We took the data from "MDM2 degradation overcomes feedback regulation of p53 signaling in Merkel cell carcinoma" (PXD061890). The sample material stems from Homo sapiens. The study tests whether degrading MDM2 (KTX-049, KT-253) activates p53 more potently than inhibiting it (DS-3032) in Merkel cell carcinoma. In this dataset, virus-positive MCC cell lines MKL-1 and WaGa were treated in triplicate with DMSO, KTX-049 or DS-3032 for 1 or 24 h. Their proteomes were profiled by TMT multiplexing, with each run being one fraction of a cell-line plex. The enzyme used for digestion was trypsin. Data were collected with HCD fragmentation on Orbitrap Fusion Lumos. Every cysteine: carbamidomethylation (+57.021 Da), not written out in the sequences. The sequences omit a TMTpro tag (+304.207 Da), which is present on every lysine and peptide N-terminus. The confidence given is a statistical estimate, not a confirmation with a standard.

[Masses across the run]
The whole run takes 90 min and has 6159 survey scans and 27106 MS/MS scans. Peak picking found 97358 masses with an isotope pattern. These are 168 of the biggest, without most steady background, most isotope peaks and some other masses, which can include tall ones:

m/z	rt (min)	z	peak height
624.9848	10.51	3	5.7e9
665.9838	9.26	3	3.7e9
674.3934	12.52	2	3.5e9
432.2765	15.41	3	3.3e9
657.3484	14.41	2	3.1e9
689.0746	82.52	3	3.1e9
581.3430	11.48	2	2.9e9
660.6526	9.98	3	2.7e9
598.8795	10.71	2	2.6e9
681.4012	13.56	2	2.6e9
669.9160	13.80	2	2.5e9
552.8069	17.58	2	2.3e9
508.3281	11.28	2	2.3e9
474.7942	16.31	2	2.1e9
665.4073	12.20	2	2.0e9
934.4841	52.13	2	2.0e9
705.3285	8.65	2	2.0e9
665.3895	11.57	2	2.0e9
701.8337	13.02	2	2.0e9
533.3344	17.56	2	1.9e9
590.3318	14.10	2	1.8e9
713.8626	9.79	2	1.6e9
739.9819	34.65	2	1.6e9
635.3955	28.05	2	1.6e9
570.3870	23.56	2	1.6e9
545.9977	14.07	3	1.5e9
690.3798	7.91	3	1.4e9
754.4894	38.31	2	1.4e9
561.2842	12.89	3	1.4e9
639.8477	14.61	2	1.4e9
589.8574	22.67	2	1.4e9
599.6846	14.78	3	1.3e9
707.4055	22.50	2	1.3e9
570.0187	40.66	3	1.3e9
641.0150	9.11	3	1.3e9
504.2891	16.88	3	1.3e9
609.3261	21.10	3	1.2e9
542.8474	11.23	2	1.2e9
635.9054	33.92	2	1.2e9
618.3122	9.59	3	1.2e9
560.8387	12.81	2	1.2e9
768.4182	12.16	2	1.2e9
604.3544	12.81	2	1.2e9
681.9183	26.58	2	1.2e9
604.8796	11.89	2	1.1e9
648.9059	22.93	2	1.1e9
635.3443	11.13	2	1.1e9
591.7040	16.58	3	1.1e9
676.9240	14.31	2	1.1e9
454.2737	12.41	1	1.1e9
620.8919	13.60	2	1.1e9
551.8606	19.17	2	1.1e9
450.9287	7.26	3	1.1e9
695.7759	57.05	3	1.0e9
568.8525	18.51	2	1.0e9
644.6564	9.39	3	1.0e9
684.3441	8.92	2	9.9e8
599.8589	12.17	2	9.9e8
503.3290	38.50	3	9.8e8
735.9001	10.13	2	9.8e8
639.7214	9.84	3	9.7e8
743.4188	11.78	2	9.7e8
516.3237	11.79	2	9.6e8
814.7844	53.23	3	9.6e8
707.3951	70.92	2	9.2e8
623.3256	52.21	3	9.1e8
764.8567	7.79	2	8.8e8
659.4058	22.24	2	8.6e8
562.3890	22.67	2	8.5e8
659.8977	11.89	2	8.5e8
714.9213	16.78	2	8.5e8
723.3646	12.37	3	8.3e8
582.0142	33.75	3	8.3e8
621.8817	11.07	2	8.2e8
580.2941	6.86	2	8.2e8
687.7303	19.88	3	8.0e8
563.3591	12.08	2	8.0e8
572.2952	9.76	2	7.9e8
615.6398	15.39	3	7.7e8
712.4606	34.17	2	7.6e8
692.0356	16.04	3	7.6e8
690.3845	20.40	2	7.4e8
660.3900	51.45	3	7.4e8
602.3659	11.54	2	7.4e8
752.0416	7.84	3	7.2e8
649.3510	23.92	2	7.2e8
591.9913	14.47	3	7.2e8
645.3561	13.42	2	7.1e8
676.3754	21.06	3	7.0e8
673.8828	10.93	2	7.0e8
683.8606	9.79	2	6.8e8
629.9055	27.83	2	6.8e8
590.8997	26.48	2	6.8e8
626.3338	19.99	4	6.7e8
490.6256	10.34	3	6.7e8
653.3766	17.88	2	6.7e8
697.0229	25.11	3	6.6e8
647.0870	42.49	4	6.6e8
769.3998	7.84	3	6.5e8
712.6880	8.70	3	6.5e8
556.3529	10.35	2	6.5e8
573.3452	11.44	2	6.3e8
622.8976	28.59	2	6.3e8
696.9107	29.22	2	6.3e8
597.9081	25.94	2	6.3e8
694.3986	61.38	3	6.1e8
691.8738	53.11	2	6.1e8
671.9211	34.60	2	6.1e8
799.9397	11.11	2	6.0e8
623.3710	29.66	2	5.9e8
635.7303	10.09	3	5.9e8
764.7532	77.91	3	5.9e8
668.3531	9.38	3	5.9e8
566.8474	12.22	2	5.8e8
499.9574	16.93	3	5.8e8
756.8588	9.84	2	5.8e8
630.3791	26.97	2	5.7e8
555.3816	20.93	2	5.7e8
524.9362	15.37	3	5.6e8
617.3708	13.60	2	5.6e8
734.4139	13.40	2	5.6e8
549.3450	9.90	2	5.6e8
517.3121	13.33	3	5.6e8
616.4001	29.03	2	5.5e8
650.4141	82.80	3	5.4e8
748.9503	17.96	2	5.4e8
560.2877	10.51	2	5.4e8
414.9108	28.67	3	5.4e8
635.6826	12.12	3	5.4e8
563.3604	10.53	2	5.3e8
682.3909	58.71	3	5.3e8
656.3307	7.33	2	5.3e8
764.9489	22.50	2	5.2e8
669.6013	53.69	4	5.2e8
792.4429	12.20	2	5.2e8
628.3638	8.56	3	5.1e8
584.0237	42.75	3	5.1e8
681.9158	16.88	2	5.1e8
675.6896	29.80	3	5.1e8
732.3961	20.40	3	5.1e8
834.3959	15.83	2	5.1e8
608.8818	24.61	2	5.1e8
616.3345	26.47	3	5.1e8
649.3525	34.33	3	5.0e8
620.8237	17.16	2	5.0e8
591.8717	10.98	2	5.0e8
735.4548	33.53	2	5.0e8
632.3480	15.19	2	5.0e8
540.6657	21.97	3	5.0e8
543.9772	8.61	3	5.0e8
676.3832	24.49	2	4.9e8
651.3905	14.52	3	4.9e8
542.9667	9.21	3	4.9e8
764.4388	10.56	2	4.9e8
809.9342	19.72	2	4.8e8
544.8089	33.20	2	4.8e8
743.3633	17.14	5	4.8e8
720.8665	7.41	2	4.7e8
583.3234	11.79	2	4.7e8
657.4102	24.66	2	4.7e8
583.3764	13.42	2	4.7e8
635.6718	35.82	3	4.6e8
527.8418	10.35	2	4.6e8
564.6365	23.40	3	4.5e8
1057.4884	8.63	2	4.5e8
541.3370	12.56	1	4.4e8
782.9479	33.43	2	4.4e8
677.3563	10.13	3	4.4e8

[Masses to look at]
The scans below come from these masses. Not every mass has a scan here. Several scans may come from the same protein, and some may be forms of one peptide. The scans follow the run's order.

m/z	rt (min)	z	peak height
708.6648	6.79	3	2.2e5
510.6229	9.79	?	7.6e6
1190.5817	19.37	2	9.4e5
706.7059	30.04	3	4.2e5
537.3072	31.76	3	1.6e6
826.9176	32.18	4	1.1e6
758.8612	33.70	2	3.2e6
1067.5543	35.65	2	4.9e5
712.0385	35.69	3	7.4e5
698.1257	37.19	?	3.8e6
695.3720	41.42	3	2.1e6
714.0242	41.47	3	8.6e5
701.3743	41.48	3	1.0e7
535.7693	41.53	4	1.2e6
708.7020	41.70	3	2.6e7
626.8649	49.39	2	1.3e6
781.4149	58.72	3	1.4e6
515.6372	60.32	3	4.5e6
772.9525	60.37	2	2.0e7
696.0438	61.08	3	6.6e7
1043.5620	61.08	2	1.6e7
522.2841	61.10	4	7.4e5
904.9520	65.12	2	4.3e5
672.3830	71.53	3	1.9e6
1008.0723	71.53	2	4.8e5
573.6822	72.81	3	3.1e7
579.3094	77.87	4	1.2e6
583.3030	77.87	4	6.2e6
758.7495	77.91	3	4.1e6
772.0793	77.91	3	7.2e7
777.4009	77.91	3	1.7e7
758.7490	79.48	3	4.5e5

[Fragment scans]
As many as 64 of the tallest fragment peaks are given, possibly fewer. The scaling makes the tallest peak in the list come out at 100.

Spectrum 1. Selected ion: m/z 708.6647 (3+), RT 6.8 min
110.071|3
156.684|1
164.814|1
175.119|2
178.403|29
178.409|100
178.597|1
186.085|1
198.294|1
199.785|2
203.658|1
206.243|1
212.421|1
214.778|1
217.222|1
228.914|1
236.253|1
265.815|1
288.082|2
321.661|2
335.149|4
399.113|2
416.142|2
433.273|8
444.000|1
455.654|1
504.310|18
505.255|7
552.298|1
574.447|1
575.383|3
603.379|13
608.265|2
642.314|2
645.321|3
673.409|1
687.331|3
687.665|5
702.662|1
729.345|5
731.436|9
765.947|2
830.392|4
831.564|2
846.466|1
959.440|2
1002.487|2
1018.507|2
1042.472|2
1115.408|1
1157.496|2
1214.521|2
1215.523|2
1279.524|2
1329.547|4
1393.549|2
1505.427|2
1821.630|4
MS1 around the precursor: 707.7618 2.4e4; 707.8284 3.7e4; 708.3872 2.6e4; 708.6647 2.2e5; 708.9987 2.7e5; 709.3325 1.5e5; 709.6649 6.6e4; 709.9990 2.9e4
Matched peaks: 175.119 y1 +R, 335.149 y2 +C, 505.255 y4 +GI, 642.314 y5 +H, 321.661 y5²⁺, 729.345 y6 +S, 830.392 y7 +T, 959.440 y8 +E, 1393.549 y12, 433.273 b1 +Q, 504.310 b2 +A, 603.379 b3 +V, 731.436 b4 +Q, 846.466 b5 +N(+0.98), 1018.507 b7 +GD, 1042.472 y9-CH4SO, 1157.496 y10-CH4SO, 1214.521 y11-CH4SO, 1329.547 y12-CH4SO, 575.383 a3, 687.331 parent-CH4SO³⁺, 702.662 parent-H2O³⁺, 288.082 internal N(+0.98)GD, 416.142 internal QN(+0.98)GD, 110.071 imm H, 687.665 parent-CH4SO³⁺ isotope, 1215.523 y11-CH4SO isotope
Interpretation: QAVQN(+0.98)GDM(+15.99)ETSHGICR, probability 98%

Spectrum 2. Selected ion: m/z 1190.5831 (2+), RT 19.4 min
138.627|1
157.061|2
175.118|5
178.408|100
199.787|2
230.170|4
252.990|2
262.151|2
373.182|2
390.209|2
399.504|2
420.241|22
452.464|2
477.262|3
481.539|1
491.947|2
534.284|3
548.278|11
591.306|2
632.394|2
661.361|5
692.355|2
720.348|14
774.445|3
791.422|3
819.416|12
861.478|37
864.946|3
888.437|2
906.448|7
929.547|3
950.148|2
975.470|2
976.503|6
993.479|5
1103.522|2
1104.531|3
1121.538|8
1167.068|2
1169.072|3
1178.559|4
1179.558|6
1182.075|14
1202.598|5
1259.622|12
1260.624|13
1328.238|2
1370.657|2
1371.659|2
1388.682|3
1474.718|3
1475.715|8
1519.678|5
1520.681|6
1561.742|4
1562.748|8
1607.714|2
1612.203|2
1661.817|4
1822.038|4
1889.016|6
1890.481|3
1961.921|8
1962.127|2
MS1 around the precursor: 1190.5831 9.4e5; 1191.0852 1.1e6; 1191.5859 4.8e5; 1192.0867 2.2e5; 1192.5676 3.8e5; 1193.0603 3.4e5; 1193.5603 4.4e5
Matched peaks: 175.118 y1 +R, 262.151 y2 +S, 390.209 y3 +Q, 548.278 y5 +GT, 661.361 y6 +L, 774.445 y7 +L, 861.478 y8 +S, 976.503 y9 +D, 1202.598 y11 +PE, 1259.622 y12 +G, 1474.718 y14 +SQ, 1561.742 y15 +S, 420.241 b1 +D, 477.262 b2 +G, 534.284 b3 +G, 591.306 b4 +G, 720.348 b5 +E, 819.416 b6 +V, 906.448 b7 +S, 993.479 b8 +S, 1121.538 b9 +Q, 1178.559 b10 +G, 1519.678 b13 +PED, 373.182 y3-NH3, 1370.657 y13-NH3, 888.437 b7-H2O, 975.470 b8-H2O, 1103.522 b9-H2O, 692.355 a5, 791.422 a6, 1182.075 parent-NH3²⁺, 1260.624 y12 isotope, 1371.659 y13-NH3 isotope, 1520.681 b13 isotope, 1562.748 y15 isotope
Interpretation: DGGGEVSSQGPEDSLLGTQSR, probability 99%

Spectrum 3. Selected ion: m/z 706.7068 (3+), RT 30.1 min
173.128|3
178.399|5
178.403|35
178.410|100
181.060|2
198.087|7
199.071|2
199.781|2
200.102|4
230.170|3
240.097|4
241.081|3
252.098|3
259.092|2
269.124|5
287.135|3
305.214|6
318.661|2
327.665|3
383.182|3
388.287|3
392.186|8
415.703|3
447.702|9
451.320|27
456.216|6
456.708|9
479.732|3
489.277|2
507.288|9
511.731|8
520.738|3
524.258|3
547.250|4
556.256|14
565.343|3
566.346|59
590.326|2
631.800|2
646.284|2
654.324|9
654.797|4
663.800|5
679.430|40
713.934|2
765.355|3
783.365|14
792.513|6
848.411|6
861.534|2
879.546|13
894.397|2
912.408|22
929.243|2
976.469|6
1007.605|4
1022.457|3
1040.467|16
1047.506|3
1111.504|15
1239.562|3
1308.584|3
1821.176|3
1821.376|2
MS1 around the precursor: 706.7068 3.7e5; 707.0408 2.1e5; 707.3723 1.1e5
Matched peaks: 451.320 y1 +K, 566.346 y2 +D, 679.430 y3 +I, 792.513 y4 +L, 879.546 y5 +S, 1007.605 y6 +Q, 507.288 b1 +W(+15.99), 654.324 b2 +M(+15.99), 783.365 b3 +E, 912.408 b4 +E, 1040.467 b5 +Q, 1111.504 b6 +A, 1239.562 b7 +Q, 861.534 y5-H2O, 590.326 b2-CH4SO, 765.355 b3-H2O, 848.411 b4-CH4SO, 894.397 b4-H2O, 976.469 b5-CH4SO, 1022.457 b5-H2O, 1047.506 b6-CH4SO, 1308.584 b8-H2O, 200.102 internal QA, 241.081 internal EE-H2O, 259.092 internal EE, 269.124 internal AQS-H2O, 287.135 internal AQS, 305.214 intact tag
Interpretation: W(+15.99)M(+15.99)EEQAQSLIDK, probability 90%

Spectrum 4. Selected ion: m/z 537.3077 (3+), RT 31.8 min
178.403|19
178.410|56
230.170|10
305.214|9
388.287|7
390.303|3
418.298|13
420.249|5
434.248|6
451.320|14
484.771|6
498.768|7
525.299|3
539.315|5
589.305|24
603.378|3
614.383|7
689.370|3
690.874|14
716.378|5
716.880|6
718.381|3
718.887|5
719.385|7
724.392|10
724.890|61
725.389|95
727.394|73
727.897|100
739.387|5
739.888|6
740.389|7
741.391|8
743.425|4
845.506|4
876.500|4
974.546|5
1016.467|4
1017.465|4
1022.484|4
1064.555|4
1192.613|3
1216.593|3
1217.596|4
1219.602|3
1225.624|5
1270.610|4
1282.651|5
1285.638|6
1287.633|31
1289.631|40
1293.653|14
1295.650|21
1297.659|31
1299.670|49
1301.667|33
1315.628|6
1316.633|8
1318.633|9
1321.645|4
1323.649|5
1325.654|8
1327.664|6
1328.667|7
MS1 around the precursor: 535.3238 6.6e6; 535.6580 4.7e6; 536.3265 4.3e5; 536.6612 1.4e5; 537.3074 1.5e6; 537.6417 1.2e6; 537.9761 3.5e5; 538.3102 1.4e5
Matched peaks: 451.320 y1 +K, 614.383 y2 +Y, 743.425 y3 +E, 1064.555 y6 +GIE(+21.98), 1192.613 y7 +Q, 418.298 b1 +I, 603.378 b3 +QG, 390.303 a1, 305.214 intact tag
Interpretation: IQGIEEYK + a sodium ion in place of a proton (+21.982 Da) (site open), probability 40%

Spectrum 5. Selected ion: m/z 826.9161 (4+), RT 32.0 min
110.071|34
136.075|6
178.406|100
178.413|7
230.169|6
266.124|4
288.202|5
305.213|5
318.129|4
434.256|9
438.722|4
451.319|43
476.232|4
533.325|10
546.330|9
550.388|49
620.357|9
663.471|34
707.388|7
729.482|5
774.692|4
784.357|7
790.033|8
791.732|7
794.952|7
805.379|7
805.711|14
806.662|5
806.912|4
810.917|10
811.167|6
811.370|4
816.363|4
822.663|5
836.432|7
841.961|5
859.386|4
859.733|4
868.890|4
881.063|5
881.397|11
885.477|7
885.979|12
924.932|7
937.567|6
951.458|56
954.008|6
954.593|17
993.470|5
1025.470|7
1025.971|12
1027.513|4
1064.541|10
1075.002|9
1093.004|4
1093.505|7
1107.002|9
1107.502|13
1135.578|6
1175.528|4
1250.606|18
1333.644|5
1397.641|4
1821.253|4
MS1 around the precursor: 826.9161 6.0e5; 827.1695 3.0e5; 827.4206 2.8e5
Matched peaks: nothing assigned
Interpretation: unassigned

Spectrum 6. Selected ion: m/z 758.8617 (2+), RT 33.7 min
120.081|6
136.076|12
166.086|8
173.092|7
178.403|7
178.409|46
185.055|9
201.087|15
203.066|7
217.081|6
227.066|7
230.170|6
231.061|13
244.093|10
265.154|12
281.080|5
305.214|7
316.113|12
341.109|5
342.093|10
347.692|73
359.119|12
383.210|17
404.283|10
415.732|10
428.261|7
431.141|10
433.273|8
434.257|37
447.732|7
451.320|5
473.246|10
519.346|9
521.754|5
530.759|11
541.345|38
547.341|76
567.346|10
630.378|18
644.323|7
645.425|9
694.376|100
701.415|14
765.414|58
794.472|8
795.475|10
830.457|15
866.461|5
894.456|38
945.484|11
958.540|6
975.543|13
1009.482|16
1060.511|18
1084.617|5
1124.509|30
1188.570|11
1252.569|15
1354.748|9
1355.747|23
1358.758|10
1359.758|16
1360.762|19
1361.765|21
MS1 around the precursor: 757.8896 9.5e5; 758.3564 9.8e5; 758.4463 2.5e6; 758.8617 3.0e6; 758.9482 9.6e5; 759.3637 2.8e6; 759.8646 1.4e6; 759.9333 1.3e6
Matched peaks: 166.086 y1 +F, 265.154 y2 +V, 434.257 b1 +E, 547.341 b2 +I, 694.376 b3 +M(+15.99), 765.414 b4 +A, 894.456 b5 +E, 1009.482 b6 +D, 1124.509 b7 +D, 1252.569 b8 +Q, 630.378 b3-CH4SO, 701.415 b4-CH4SO, 830.457 b5-CH4SO, 945.484 b6-CH4SO, 1060.511 b7-CH4SO, 1188.570 b8-CH4SO, 519.346 a2, 866.461 a5, 316.113 internal AED, 359.119 internal DDQ, 431.141 internal AEDD, 120.081 imm F, 305.214 intact tag
Interpretation: EIM(+15.99)AEDDQVF, probability 99%

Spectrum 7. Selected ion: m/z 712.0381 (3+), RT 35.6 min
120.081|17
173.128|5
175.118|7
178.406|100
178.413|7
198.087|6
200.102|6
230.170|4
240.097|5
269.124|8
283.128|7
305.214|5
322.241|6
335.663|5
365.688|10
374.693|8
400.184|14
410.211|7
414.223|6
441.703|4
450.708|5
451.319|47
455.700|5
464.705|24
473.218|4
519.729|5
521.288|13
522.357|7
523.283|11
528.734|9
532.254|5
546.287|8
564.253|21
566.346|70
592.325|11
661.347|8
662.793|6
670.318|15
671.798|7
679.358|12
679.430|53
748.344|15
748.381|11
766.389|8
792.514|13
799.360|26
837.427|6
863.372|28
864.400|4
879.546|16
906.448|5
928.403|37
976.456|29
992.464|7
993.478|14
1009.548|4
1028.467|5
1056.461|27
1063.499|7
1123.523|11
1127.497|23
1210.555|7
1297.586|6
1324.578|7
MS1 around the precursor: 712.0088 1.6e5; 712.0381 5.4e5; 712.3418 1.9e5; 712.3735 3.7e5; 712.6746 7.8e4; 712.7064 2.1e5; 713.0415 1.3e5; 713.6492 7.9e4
Compared with scan 3, this peptide measures about 15.99 Da heavier. The peaks in common include scan 3's y1, y2, y3, y4 and y5. Shifted by that mass: that scan's b1 to 523.283, b2 to 670.318, b3 to 799.360, b4 to 928.403, b5 to 1056.461.
Matched peaks: 451.319 y1 +K, 566.346 y2 +D, 679.430 y3 +I, 792.514 y4 +L, 879.546 y5 +S, 523.283 b1 +W(+31.99), 670.318 b2 +M(+15.99), 799.360 b3 +E, 928.403 b4 +E, 1056.461 b5 +Q, 1127.497 b6 +A, 864.400 b4-CH4SO, 992.464 b5-CH4SO, 1063.499 b6-CH4SO, 1324.578 b8-H2O, 1028.467 a5, 305.214 intact tag
Interpretation: W(+31.99)M(+15.99)EEQAQSLIDK, probability 90%

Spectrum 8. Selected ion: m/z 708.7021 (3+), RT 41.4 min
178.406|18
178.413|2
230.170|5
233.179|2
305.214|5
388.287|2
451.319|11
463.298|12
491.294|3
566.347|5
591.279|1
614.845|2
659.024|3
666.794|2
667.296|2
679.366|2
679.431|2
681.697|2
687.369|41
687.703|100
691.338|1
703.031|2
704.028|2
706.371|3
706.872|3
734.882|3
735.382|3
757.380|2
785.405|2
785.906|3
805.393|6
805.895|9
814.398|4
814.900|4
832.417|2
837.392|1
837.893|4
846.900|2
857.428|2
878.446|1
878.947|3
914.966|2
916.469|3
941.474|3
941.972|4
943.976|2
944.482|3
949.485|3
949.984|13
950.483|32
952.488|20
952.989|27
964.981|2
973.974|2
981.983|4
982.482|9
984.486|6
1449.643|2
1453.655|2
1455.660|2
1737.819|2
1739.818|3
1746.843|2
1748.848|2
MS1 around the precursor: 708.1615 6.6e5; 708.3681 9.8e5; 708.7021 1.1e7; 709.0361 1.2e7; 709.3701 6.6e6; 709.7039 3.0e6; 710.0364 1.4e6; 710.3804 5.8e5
Matched peaks: nothing assigned
Interpretation: not identified

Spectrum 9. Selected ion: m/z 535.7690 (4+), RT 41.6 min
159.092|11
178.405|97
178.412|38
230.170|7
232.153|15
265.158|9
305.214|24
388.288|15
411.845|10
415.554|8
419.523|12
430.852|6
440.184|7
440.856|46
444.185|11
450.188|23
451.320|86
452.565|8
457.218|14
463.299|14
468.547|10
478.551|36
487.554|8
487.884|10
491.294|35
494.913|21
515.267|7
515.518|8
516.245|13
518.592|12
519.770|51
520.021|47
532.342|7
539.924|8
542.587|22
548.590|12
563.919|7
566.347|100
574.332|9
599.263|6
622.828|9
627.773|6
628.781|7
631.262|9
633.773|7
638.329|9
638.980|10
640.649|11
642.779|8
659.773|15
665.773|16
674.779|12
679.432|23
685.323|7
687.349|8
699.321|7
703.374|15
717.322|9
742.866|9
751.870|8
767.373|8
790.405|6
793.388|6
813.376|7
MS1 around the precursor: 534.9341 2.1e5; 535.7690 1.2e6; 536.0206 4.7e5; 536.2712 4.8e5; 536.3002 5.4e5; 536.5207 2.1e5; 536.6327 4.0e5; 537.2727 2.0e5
Relative to scan 3, the neutral mass is about 21.95 Da heavier. Recurring here: scan 3's y1, y2 and y3.
Matched peaks: 451.320 y1 +K, 566.347 y2 +D, 679.432 y3 +I, 687.349 y9²⁺, 751.870 y10²⁺ +E, 491.294 b1 +W, 638.329 b2 +M(+15.99), 767.373 b3 +E, 742.866 y10-H2O²⁺, 574.332 b2-CH4SO, 703.374 b3-CH4SO, 463.299 a1, 519.770 parent-CH4SO⁴⁺, 159.092 imm W, 305.214 intact tag, 520.021 parent-CH4SO⁴⁺ isotope
Interpretation: WM(+15.99)EEQAQSLIDK + a calcium ion in place of two protons (+37.947 Da) (site open), probability 90%

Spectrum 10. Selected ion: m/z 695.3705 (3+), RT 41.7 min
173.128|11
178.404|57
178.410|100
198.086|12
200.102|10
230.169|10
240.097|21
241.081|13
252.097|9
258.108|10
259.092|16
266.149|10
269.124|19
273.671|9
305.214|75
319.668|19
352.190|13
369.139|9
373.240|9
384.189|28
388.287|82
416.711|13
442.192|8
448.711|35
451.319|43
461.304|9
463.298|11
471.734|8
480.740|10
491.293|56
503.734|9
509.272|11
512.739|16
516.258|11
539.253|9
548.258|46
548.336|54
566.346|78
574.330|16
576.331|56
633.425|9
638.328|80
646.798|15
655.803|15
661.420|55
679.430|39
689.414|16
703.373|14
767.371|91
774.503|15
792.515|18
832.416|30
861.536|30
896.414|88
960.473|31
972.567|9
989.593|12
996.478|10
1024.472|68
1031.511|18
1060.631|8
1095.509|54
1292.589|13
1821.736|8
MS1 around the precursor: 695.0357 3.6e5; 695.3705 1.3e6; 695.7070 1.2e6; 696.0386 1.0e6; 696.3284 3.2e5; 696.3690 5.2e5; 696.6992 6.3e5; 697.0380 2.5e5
Compared with scan 3, this peptide measures about 34.01 Da lighter. Shared peaks include scan 3's y1, y2, y3 and y4.
Matched peaks: 451.319 y1 +K, 566.346 y2 +D, 679.430 y3 +I, 792.515 y4 +L, 861.536 y5 +S(-18.01), 989.593 y6 +Q, 1060.631 y7 +A, 491.293 b1 +W, 638.328 b2 +M(+15.99), 767.371 b3 +E, 896.414 b4 +E, 1024.472 b5 +Q, 1095.509 b6 +A, 1292.589 b8 +QS(-18.01), 548.336 y2-H2O, 661.420 y3-H2O, 774.503 y4-H2O, 972.567 y6-NH3, 574.330 b2-CH4SO, 703.373 b3-CH4SO, 832.416 b4-CH4SO, 960.473 b5-CH4SO, 1031.511 b6-CH4SO, 463.298 a1, 996.478 a5, 198.086 internal QS(-18.01), 200.102 internal QA, 240.097 internal EQ-H2O, 241.081 internal EE-H2O, 258.108 internal EQ, 259.092 internal EE, 269.124 internal AQS(-18.01), 305.214 intact tag
Interpretation: WM(+15.99)EEQAQS(-18.01)LIDK, probability 70%; else WM(+15.99)EEQAQSLID(-18.01)K, probability 15%

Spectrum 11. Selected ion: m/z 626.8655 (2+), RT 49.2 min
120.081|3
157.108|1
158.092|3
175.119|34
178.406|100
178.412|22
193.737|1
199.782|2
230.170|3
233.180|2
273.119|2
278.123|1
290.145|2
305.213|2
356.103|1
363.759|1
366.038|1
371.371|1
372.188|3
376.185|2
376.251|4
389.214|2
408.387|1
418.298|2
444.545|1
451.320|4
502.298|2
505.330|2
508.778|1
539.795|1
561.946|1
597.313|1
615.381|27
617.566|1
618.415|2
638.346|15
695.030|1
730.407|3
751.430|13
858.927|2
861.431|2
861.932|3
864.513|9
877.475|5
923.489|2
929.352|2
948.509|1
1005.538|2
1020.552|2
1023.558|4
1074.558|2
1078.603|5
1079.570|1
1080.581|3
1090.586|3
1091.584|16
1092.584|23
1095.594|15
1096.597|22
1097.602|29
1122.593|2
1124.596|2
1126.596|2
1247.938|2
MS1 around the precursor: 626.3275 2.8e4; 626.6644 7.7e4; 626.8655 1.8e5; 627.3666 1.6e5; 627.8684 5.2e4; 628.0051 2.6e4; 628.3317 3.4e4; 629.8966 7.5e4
Matched peaks: 175.119 y1 +R, 290.145 y2 +D, 389.214 y3 +V, 502.298 y4 +I, 615.381 y5 +L, 730.407 y6 +D, 877.475 y7 +F, 376.251 b1 +A, 638.346 b3 +FD, 751.430 b4 +L, 864.513 b5 +I, 1078.603 b7 +VD, 157.108 y1-H2O, 158.092 y1-NH3, 273.119 y2-NH3, 372.188 y3-NH3, 376.185 internal FDL, 120.081 imm F, 305.213 intact tag
Interpretation: AFDLIVDR, probability 99%

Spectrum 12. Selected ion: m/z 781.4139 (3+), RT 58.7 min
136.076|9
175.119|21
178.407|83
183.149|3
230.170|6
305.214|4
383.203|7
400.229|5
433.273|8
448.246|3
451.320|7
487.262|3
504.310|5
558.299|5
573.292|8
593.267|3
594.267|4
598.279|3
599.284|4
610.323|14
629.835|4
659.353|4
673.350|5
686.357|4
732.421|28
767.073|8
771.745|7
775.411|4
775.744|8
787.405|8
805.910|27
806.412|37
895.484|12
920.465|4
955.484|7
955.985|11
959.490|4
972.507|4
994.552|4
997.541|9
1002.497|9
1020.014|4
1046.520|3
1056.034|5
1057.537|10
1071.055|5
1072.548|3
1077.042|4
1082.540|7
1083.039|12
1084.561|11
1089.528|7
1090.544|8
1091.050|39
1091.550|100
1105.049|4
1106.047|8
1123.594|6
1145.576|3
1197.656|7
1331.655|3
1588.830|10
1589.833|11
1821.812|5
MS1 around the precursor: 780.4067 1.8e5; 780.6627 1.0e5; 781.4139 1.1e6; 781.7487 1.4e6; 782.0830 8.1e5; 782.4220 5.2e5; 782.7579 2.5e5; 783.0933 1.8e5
Matched peaks: 175.119 y1 +R, 400.229 y3 +PQ, 487.262 y4 +S, 558.299 y5 +A, 686.357 y6 +Q, 787.405 y7 +T, 997.541 y9 +PL, 1197.656 y11 +LS, 805.910 y14²⁺ +YVE(+21.98), 955.484 y17²⁺ +ALD, 433.273 b1 +Q, 504.310 b2 +A, 732.421 b4 +LD, 895.484 b5 +Y, 994.552 b6 +V, 1145.576 b7 +E(+21.98), 383.203 y3-NH3, 1331.655 y12-NH3, 775.411 parent-H2O³⁺, 775.744 parent-NH3³⁺, 136.076 imm Y, 305.214 intact tag, 806.412 y14²⁺ isotope, 955.985 y17²⁺ isotope
Interpretation: QALDYVELSPLTQASPQR with a sodium ion in place of a proton (+21.982 Da); the site is not settled, probability 90%

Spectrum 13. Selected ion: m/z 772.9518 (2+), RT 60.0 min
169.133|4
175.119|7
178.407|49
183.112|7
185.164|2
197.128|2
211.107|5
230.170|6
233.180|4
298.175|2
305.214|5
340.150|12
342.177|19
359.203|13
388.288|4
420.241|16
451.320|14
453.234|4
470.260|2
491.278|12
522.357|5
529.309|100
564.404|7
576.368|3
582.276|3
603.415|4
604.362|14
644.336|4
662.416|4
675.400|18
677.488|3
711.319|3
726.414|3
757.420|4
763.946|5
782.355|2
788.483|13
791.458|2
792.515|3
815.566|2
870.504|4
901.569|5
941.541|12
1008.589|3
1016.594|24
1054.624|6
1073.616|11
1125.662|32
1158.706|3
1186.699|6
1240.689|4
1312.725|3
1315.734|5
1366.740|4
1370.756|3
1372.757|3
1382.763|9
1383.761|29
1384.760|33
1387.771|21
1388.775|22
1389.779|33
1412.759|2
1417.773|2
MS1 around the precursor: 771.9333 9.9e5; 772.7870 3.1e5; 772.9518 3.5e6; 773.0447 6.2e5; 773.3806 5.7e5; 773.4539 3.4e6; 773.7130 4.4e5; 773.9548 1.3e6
Matched peaks: 175.119 y1 +R, 359.203 y3 +PS, 529.309 y5 +GI, 644.336 y6 +D, 757.420 y7 +L, 870.504 y8 +I, 941.541 y9 +A, 1054.624 y10 +I, 1125.662 y11 +A, 420.241 b1 +D, 491.278 b2 +A, 604.362 b3 +I, 675.400 b4 +A, 788.483 b5 +I, 901.569 b6 +L, 1016.594 b7 +D, 1073.616 b8 +G, 1186.699 b9 +I, 342.177 y3-NH3, 576.368 a3, 1158.706 a9, 763.946 parent-H2O²⁺, 298.175 internal IPS, 305.214 intact tag
Interpretation: DAIAILDGIPSR, probability 99%

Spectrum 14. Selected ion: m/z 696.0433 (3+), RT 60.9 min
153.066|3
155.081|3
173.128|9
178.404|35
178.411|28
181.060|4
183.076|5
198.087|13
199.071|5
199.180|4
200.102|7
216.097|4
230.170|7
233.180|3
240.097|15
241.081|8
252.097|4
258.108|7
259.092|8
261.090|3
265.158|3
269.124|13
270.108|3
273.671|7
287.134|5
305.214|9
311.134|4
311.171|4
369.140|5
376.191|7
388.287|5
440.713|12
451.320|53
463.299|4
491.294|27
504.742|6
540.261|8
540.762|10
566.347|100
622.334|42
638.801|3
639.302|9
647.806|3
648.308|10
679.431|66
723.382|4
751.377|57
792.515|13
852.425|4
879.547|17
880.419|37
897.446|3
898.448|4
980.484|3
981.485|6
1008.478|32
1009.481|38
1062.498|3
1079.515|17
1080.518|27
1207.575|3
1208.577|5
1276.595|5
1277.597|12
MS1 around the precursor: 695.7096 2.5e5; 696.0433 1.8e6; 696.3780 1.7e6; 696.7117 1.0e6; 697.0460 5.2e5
Compared with scan 3, this peptide measures about 31.99 Da lighter. The peaks in common include scan 3's y1, y2, y3, y4 and y5. Shifted by that mass: that scan's b2 to 622.334, b3 to 751.377, b4 to 880.419, b5 to 1008.478, b6 to 1079.515.
Matched peaks: 451.320 y1 +K, 566.347 y2 +D, 679.431 y3 +I, 792.515 y4 +L, 879.547 y5 +S, 491.294 b1 +W, 622.334 b2 +M, 751.377 b3 +E, 880.419 b4 +E, 1008.478 b5 +Q, 1079.515 b6 +A, 1207.575 b7 +Q, 1062.498 b6-NH3, 1276.595 b8-H2O, 463.299 a1, 723.382 a3, 852.425 a4, 980.484 a5, 198.087 internal QS-H2O, 200.102 internal QA, 216.097 internal QS, 240.097 internal EQ-H2O, 241.081 internal EE-H2O, 258.108 internal EQ, 259.092 internal EE, 261.090 internal ME, 269.124 internal AQS-H2O, 287.134 internal AQS, 305.214 intact tag, 1009.481 b5 isotope
Interpretation: WMEEQAQSLIDK, probability 99%

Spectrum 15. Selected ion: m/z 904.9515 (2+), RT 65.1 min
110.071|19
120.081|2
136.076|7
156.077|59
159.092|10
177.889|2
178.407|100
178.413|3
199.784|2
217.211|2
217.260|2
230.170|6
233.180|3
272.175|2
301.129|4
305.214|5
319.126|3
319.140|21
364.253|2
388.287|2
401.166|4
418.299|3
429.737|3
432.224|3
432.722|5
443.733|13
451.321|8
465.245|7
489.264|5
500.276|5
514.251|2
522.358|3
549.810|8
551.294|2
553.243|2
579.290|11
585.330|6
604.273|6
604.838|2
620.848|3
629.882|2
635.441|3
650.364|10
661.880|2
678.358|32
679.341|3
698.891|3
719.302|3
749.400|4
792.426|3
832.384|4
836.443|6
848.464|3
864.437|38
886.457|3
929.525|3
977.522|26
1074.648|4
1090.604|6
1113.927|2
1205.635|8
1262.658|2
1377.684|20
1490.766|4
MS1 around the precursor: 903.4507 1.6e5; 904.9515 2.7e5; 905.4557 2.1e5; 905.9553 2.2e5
Matched peaks: 156.077 y1 +H, 319.140 y2 +Y, 432.224 y3 +L, 604.273 y5 +GD, 719.302 y6 +D, 832.384 y7 +L, 465.245 b1 +C, 579.290 b2 +N, 678.358 b3 +V, 864.437 b4 +W, 977.522 b5 +I, 1090.604 b6 +L, 1205.635 b7 +D, 1262.658 b8 +G, 1377.684 b9 +D, 1490.766 b10 +L, 301.129 y2-H2O, 551.294 a2, 650.364 a3, 836.443 a4, 401.166 internal LDGD, 110.071 imm H, 136.076 imm Y, 159.092 imm W, 305.214 intact tag
Interpretation: CNVWILDGDLYH, probability 99%

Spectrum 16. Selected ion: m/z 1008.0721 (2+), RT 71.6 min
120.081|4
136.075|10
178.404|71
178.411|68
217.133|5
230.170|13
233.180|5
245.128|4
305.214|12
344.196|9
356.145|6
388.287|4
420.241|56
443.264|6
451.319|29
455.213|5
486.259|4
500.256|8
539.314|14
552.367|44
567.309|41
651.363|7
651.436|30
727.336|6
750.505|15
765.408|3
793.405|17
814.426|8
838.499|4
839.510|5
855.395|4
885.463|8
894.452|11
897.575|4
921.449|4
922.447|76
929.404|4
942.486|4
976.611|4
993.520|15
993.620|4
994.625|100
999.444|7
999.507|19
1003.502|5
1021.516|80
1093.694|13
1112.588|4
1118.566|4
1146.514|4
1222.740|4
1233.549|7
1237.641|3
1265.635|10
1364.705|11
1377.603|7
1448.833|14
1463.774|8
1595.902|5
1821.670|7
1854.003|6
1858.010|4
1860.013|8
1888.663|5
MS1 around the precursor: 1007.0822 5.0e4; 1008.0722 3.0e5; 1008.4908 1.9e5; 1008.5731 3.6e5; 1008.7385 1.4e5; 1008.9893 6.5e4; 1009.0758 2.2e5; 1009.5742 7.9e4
Matched peaks: 451.319 y1 +K, 552.367 y2 +T, 651.436 y3 +V, 750.505 y4 +V, 897.575 y5 +F, 994.625 y6 +P, 1093.694 y7 +V, 1222.740 y8 +E, 1448.833 y10 +PE, 1595.902 y11 +F, 420.241 b1 +D, 567.309 b2 +F, 793.405 b4 +PE, 922.447 b5 +E, 1021.516 b6 +V, 1118.566 b7 +P, 1265.635 b8 +F, 1364.705 b9 +V, 1463.774 b10 +V, 976.611 y6-H2O, 1003.502 b6-H2O, 539.314 a2, 765.408 a4, 894.452 a5, 993.520 a6, 1237.641 a8, 217.133 internal FP-CO, 245.128 internal FP, 344.196 internal VPF, 356.145 internal PEE, 443.264 internal VPFV, 455.213 internal PEEV, 120.081 imm F, 305.214 intact tag
Interpretation: DFPEEVPFVVTK, probability 99%

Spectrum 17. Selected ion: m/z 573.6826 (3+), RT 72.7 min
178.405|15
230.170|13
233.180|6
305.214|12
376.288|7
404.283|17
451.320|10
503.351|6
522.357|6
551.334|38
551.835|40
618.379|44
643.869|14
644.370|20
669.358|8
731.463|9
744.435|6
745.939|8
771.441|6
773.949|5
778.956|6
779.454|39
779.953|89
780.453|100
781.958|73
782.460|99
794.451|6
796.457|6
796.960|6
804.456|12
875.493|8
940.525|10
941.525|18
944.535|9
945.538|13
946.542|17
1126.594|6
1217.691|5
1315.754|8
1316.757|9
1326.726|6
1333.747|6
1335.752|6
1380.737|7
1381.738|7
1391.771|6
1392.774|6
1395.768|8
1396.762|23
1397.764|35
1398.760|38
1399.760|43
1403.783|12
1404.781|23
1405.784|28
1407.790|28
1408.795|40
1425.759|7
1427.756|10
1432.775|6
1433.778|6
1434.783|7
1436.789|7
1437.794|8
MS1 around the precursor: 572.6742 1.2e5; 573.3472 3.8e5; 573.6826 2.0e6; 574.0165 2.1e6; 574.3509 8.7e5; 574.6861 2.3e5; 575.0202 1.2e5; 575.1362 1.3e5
Matched peaks: nothing assigned
Interpretation: no confident match

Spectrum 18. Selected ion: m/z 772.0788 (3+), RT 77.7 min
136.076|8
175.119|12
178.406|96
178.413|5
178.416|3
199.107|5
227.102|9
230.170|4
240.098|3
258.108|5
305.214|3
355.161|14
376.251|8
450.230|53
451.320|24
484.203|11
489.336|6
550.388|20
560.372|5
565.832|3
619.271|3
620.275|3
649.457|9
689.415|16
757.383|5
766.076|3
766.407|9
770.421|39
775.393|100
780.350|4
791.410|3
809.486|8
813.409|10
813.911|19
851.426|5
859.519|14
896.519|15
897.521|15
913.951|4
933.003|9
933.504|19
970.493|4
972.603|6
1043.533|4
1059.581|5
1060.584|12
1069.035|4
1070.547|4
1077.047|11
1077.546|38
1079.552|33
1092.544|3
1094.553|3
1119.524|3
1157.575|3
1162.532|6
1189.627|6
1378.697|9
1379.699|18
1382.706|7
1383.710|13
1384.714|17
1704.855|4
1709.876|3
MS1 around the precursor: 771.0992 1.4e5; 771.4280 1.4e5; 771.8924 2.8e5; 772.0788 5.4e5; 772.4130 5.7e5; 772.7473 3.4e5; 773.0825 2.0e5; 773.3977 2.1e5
Matched peaks: 175.119 y1 +R, 450.230 y4 +STS, 775.393 y7 +PLD, 813.409 y15²⁺, 376.251 b1 +A, 489.336 b2 +I, 560.372 b3 +A, 689.415 b4 +E, 859.519 b6 +LG, 972.603 b7 +I, 757.383 y7-H2O, 1162.532 y11-NH3, 766.076 parent-H2O³⁺, 766.407 parent-NH3³⁺, 136.076 imm Y, 305.214 intact tag
Interpretation: AIAELGIYPAVDPLDSTSR plus a sodium ion in place of a proton (+21.982 Da), site not determined, probability 90%

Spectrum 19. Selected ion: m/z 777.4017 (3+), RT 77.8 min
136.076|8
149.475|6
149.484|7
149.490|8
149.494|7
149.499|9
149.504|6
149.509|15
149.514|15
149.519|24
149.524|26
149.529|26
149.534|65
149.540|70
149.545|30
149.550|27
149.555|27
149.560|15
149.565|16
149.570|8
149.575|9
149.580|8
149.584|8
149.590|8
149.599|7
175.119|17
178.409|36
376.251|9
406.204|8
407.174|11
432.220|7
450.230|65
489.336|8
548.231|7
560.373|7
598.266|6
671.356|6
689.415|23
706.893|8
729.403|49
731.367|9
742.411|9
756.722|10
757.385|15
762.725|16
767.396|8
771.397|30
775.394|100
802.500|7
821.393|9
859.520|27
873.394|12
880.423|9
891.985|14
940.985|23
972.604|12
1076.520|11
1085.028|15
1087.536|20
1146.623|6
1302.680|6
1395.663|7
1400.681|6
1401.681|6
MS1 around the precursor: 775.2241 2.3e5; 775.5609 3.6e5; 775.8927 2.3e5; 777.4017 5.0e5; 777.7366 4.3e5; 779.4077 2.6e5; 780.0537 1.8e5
Compared with scan 18, the neutral mass is about 15.97 Da heavier. Shared peaks include scan 18's b2, b3, b4, b6, b7, y1, y4 and y7. Shifted by that mass, divided by the ion's charge: scan 18's y15²⁺ to 821.393.
Matched peaks: 175.119 y1 +R, 450.230 y4 +STS, 775.394 y7 +PLD, 598.266 y11²⁺, 821.393 y15²⁺, 376.251 b1 +A, 489.336 b2 +I, 560.373 b3 +A, 689.415 b4 +E, 802.500 b5 +L, 859.520 b6 +G, 972.604 b7 +I, 432.220 y4-H2O, 548.231 y5-NH3, 757.385 y7-H2O, 771.397 parent-H2O³⁺, 136.076 imm Y
Interpretation: AIAELGIYPAVDPLDSTSR, carrying a calcium ion in place of two protons (+37.947 Da) at an undetermined site, probability 90%

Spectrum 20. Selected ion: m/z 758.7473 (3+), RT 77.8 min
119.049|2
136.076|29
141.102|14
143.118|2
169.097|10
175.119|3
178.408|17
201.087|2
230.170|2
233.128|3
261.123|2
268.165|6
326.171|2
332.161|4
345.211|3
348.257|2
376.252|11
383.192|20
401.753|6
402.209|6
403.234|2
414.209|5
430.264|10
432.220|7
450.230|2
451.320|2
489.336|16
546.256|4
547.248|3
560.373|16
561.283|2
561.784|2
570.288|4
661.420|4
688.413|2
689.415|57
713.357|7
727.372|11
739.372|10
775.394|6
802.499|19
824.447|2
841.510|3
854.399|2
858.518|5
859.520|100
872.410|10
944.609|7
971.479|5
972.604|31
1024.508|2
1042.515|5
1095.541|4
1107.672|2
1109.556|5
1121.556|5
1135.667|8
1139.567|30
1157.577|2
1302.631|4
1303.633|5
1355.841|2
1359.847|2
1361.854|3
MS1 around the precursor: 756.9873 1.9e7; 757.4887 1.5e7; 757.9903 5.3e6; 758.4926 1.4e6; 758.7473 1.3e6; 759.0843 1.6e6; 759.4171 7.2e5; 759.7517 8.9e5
Matched peaks: 175.119 y1 +R, 432.220 y4 +ST(-18.01)S, 547.248 y5 +D, 872.410 y8 +DPL, 971.479 y9 +V, 1042.515 y10 +A, 1139.567 y11 +P, 570.288 y11²⁺, 1302.631 y12 +Y, 376.252 b1 +A, 489.336 b2 +I, 560.373 b3 +A, 689.415 b4 +E, 802.499 b5 +L, 859.520 b6 +G, 972.604 b7 +I, 1135.667 b8 +Y, 414.209 y4-H2O, 739.372 y7-H2O, 854.399 y8-H2O, 1024.508 y10-H2O, 1121.556 y11-H2O, 561.283 y11-H2O²⁺, 841.510 b6-H2O, 348.257 a1, 661.420 a4, 944.609 a7, 1107.672 a8, 141.102 internal PA-CO, 169.097 internal PA, 201.087 internal AE, 233.128 internal YP-CO, 261.123 internal YP, 268.165 internal PAV, 326.171 internal DPL, 332.161 internal YPA, 383.192 internal PAVD, 136.076 imm Y, 561.784 y11-H2O²⁺ isotope, 1303.633 y12 isotope
Interpretation: AIAELGIYPAVDPLDST(-18.01)SR, probability 35%; else AIAELGIYPAVDPLDS(-18.01)TSR, probability 20%; else AIAELGIYPAVDPLDSTS(-18.01)R, probability 20%; else AIAELGIYPAVD(-18.01)PLDSTSR, probability 10%

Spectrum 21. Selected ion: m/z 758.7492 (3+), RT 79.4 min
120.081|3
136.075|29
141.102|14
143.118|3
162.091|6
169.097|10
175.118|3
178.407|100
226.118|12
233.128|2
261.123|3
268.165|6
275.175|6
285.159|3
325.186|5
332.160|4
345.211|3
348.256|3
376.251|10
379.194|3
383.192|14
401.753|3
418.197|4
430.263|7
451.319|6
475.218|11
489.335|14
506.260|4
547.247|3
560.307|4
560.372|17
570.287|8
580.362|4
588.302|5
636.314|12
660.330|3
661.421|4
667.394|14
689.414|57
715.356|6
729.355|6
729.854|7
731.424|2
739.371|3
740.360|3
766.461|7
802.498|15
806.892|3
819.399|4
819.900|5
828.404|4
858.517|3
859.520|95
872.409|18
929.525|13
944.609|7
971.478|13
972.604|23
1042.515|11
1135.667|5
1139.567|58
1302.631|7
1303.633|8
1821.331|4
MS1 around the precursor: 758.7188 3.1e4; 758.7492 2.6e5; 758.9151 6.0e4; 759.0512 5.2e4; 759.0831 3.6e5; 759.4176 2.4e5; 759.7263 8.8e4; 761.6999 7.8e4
Matched peaks: 175.118 y1 +R, 547.247 y5, 660.330 y6 +L, 379.194 y7²⁺ +P, 872.409 y8 +D, 971.478 y9 +V, 1042.515 y10 +A, 1139.567 y11 +P, 570.287 y11²⁺, 1302.631 y12 +Y, 376.251 b1 +A, 489.335 b2 +I, 560.372 b3 +A, 689.414 b4 +E, 802.498 b5 +L, 859.520 b6 +G, 972.604 b7 +I, 1135.667 b8 +Y, 739.371 y7-H2O, 740.360 y7-NH3, 348.256 a1, 661.421 a4, 944.609 a7, 141.102 internal PA-CO, 169.097 internal PA, 233.128 internal YP-CO, 261.123 internal YP, 268.165 internal PAV, 332.160 internal YPA, 383.192 internal PAVD, 136.075 imm Y, 1303.633 y12 isotope
Interpretation: AIAELGIYPAVDPLDST(-18.01)SR, probability 35%; else AIAELGIYPAVDPLDS(-18.01)TSR, probability 20%; else AIAELGIYPAVDPLDSTS(-18.01)R, probability 20%; else AIAELGIYPAVDPLD(-18.01)STSR, probability 20%

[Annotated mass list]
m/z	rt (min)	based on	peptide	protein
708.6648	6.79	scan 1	QAVQN(+0.98)GDM(+15.99)ETSHGICR	IPO13
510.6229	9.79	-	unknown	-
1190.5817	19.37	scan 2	DGGGEVSSQGPEDSLLGTQSR	GMIP
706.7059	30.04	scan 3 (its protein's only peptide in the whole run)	W(+15.99)M(+15.99)EEQAQSLIDK	SNRPC (rests on one peptide)
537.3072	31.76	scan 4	IQGIEEYK with a sodium ion in place of a proton (+21.982 Da) (unlocalised) (only a guess)	DYNC1LI1, if the peptide is right
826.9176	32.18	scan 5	unknown	-
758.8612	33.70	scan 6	EIM(+15.99)AEDDQVF	DYNC1LI1
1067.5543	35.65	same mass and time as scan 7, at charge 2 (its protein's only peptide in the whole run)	W(+31.99)M(+15.99)EEQAQSLIDK	SNRPC (rests on one peptide)
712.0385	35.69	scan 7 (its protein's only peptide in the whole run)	W(+31.99)M(+15.99)EEQAQSLIDK	SNRPC (rests on one peptide)
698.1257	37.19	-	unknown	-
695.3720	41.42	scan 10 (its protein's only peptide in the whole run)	WM(+15.99)EEQAQS(-18.01)LIDK (site uncertain)	SNRPC (rests on one peptide)
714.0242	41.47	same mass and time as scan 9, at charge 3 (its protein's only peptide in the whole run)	WM(+15.99)EEQAQSLIDK plus a calcium ion in place of two protons (+37.947 Da), site not determined	SNRPC (rests on one peptide)
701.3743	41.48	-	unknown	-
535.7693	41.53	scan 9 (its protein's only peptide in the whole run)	WM(+15.99)EEQAQSLIDK with a calcium ion in place of two protons (+37.947 Da); the site is not settled	SNRPC (rests on one peptide)
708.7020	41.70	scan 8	unknown	-
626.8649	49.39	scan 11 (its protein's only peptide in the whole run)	AFDLIVDR	NDUFB10 (rests on one peptide)
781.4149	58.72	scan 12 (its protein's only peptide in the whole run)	QALDYVELSPLTQASPQR + a sodium ion in place of a proton (+21.982 Da) (site open)	TRIOBP (rests on one peptide)
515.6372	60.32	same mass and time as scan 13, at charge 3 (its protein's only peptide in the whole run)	DAIAILDGIPSR	ANAPC7 (rests on one peptide)
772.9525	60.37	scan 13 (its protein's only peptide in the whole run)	DAIAILDGIPSR	ANAPC7 (rests on one peptide)
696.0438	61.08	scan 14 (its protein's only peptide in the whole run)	WMEEQAQSLIDK	SNRPC (rests on one peptide)
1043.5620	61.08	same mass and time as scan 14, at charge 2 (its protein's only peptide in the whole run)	WMEEQAQSLIDK	SNRPC (rests on one peptide)
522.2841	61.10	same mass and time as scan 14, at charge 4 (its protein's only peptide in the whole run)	WMEEQAQSLIDK	SNRPC (rests on one peptide)
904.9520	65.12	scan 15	CNVWILDGDLYH	DYNC1LI1 (or a close relative)
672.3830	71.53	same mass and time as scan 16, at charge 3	DFPEEVPFVVTK	GMIP
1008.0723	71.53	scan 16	DFPEEVPFVVTK	GMIP
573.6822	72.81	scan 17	unknown	-
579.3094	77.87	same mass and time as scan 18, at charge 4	AIAELGIYPAVDPLDSTSR with a sodium ion in place of a proton (+21.982 Da) (unlocalised)	ATP5F1B
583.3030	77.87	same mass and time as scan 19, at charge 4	AIAELGIYPAVDPLDSTSR and a calcium ion in place of two protons (+37.947 Da), position not fixed by the fragments	ATP5F1B
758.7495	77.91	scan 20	AIAELGIYPAVDPLDST(-18.01)SR (only a guess)	ATP5F1B, if the peptide is right
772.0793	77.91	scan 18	AIAELGIYPAVDPLDSTSR with a sodium ion in place of a proton (+21.982 Da); the site is not settled	ATP5F1B
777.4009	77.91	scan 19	AIAELGIYPAVDPLDSTSR + a calcium ion in place of two protons (+37.947 Da) (site open)	ATP5F1B
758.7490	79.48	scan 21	AIAELGIYPAVDPLDST(-18.01)SR (site uncertain)	ATP5F1B

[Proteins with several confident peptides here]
- Scans 2 and 16: 2 peptides of GEM-interacting protein (GMIP, Q9P107). These scans cover residues 559-570 and 842-862 of its 970 residues.
- Scans 6 and 15: 2 peptides of Cytoplasmic dynein 1 light intermediate chain 1 (DYNC1LI1, Q9Y6G9). These scans cover residues 117-128 and 366-375 of its 523 residues. 1 of the peptides could also come from a close relative. Scan 4 may belong here too.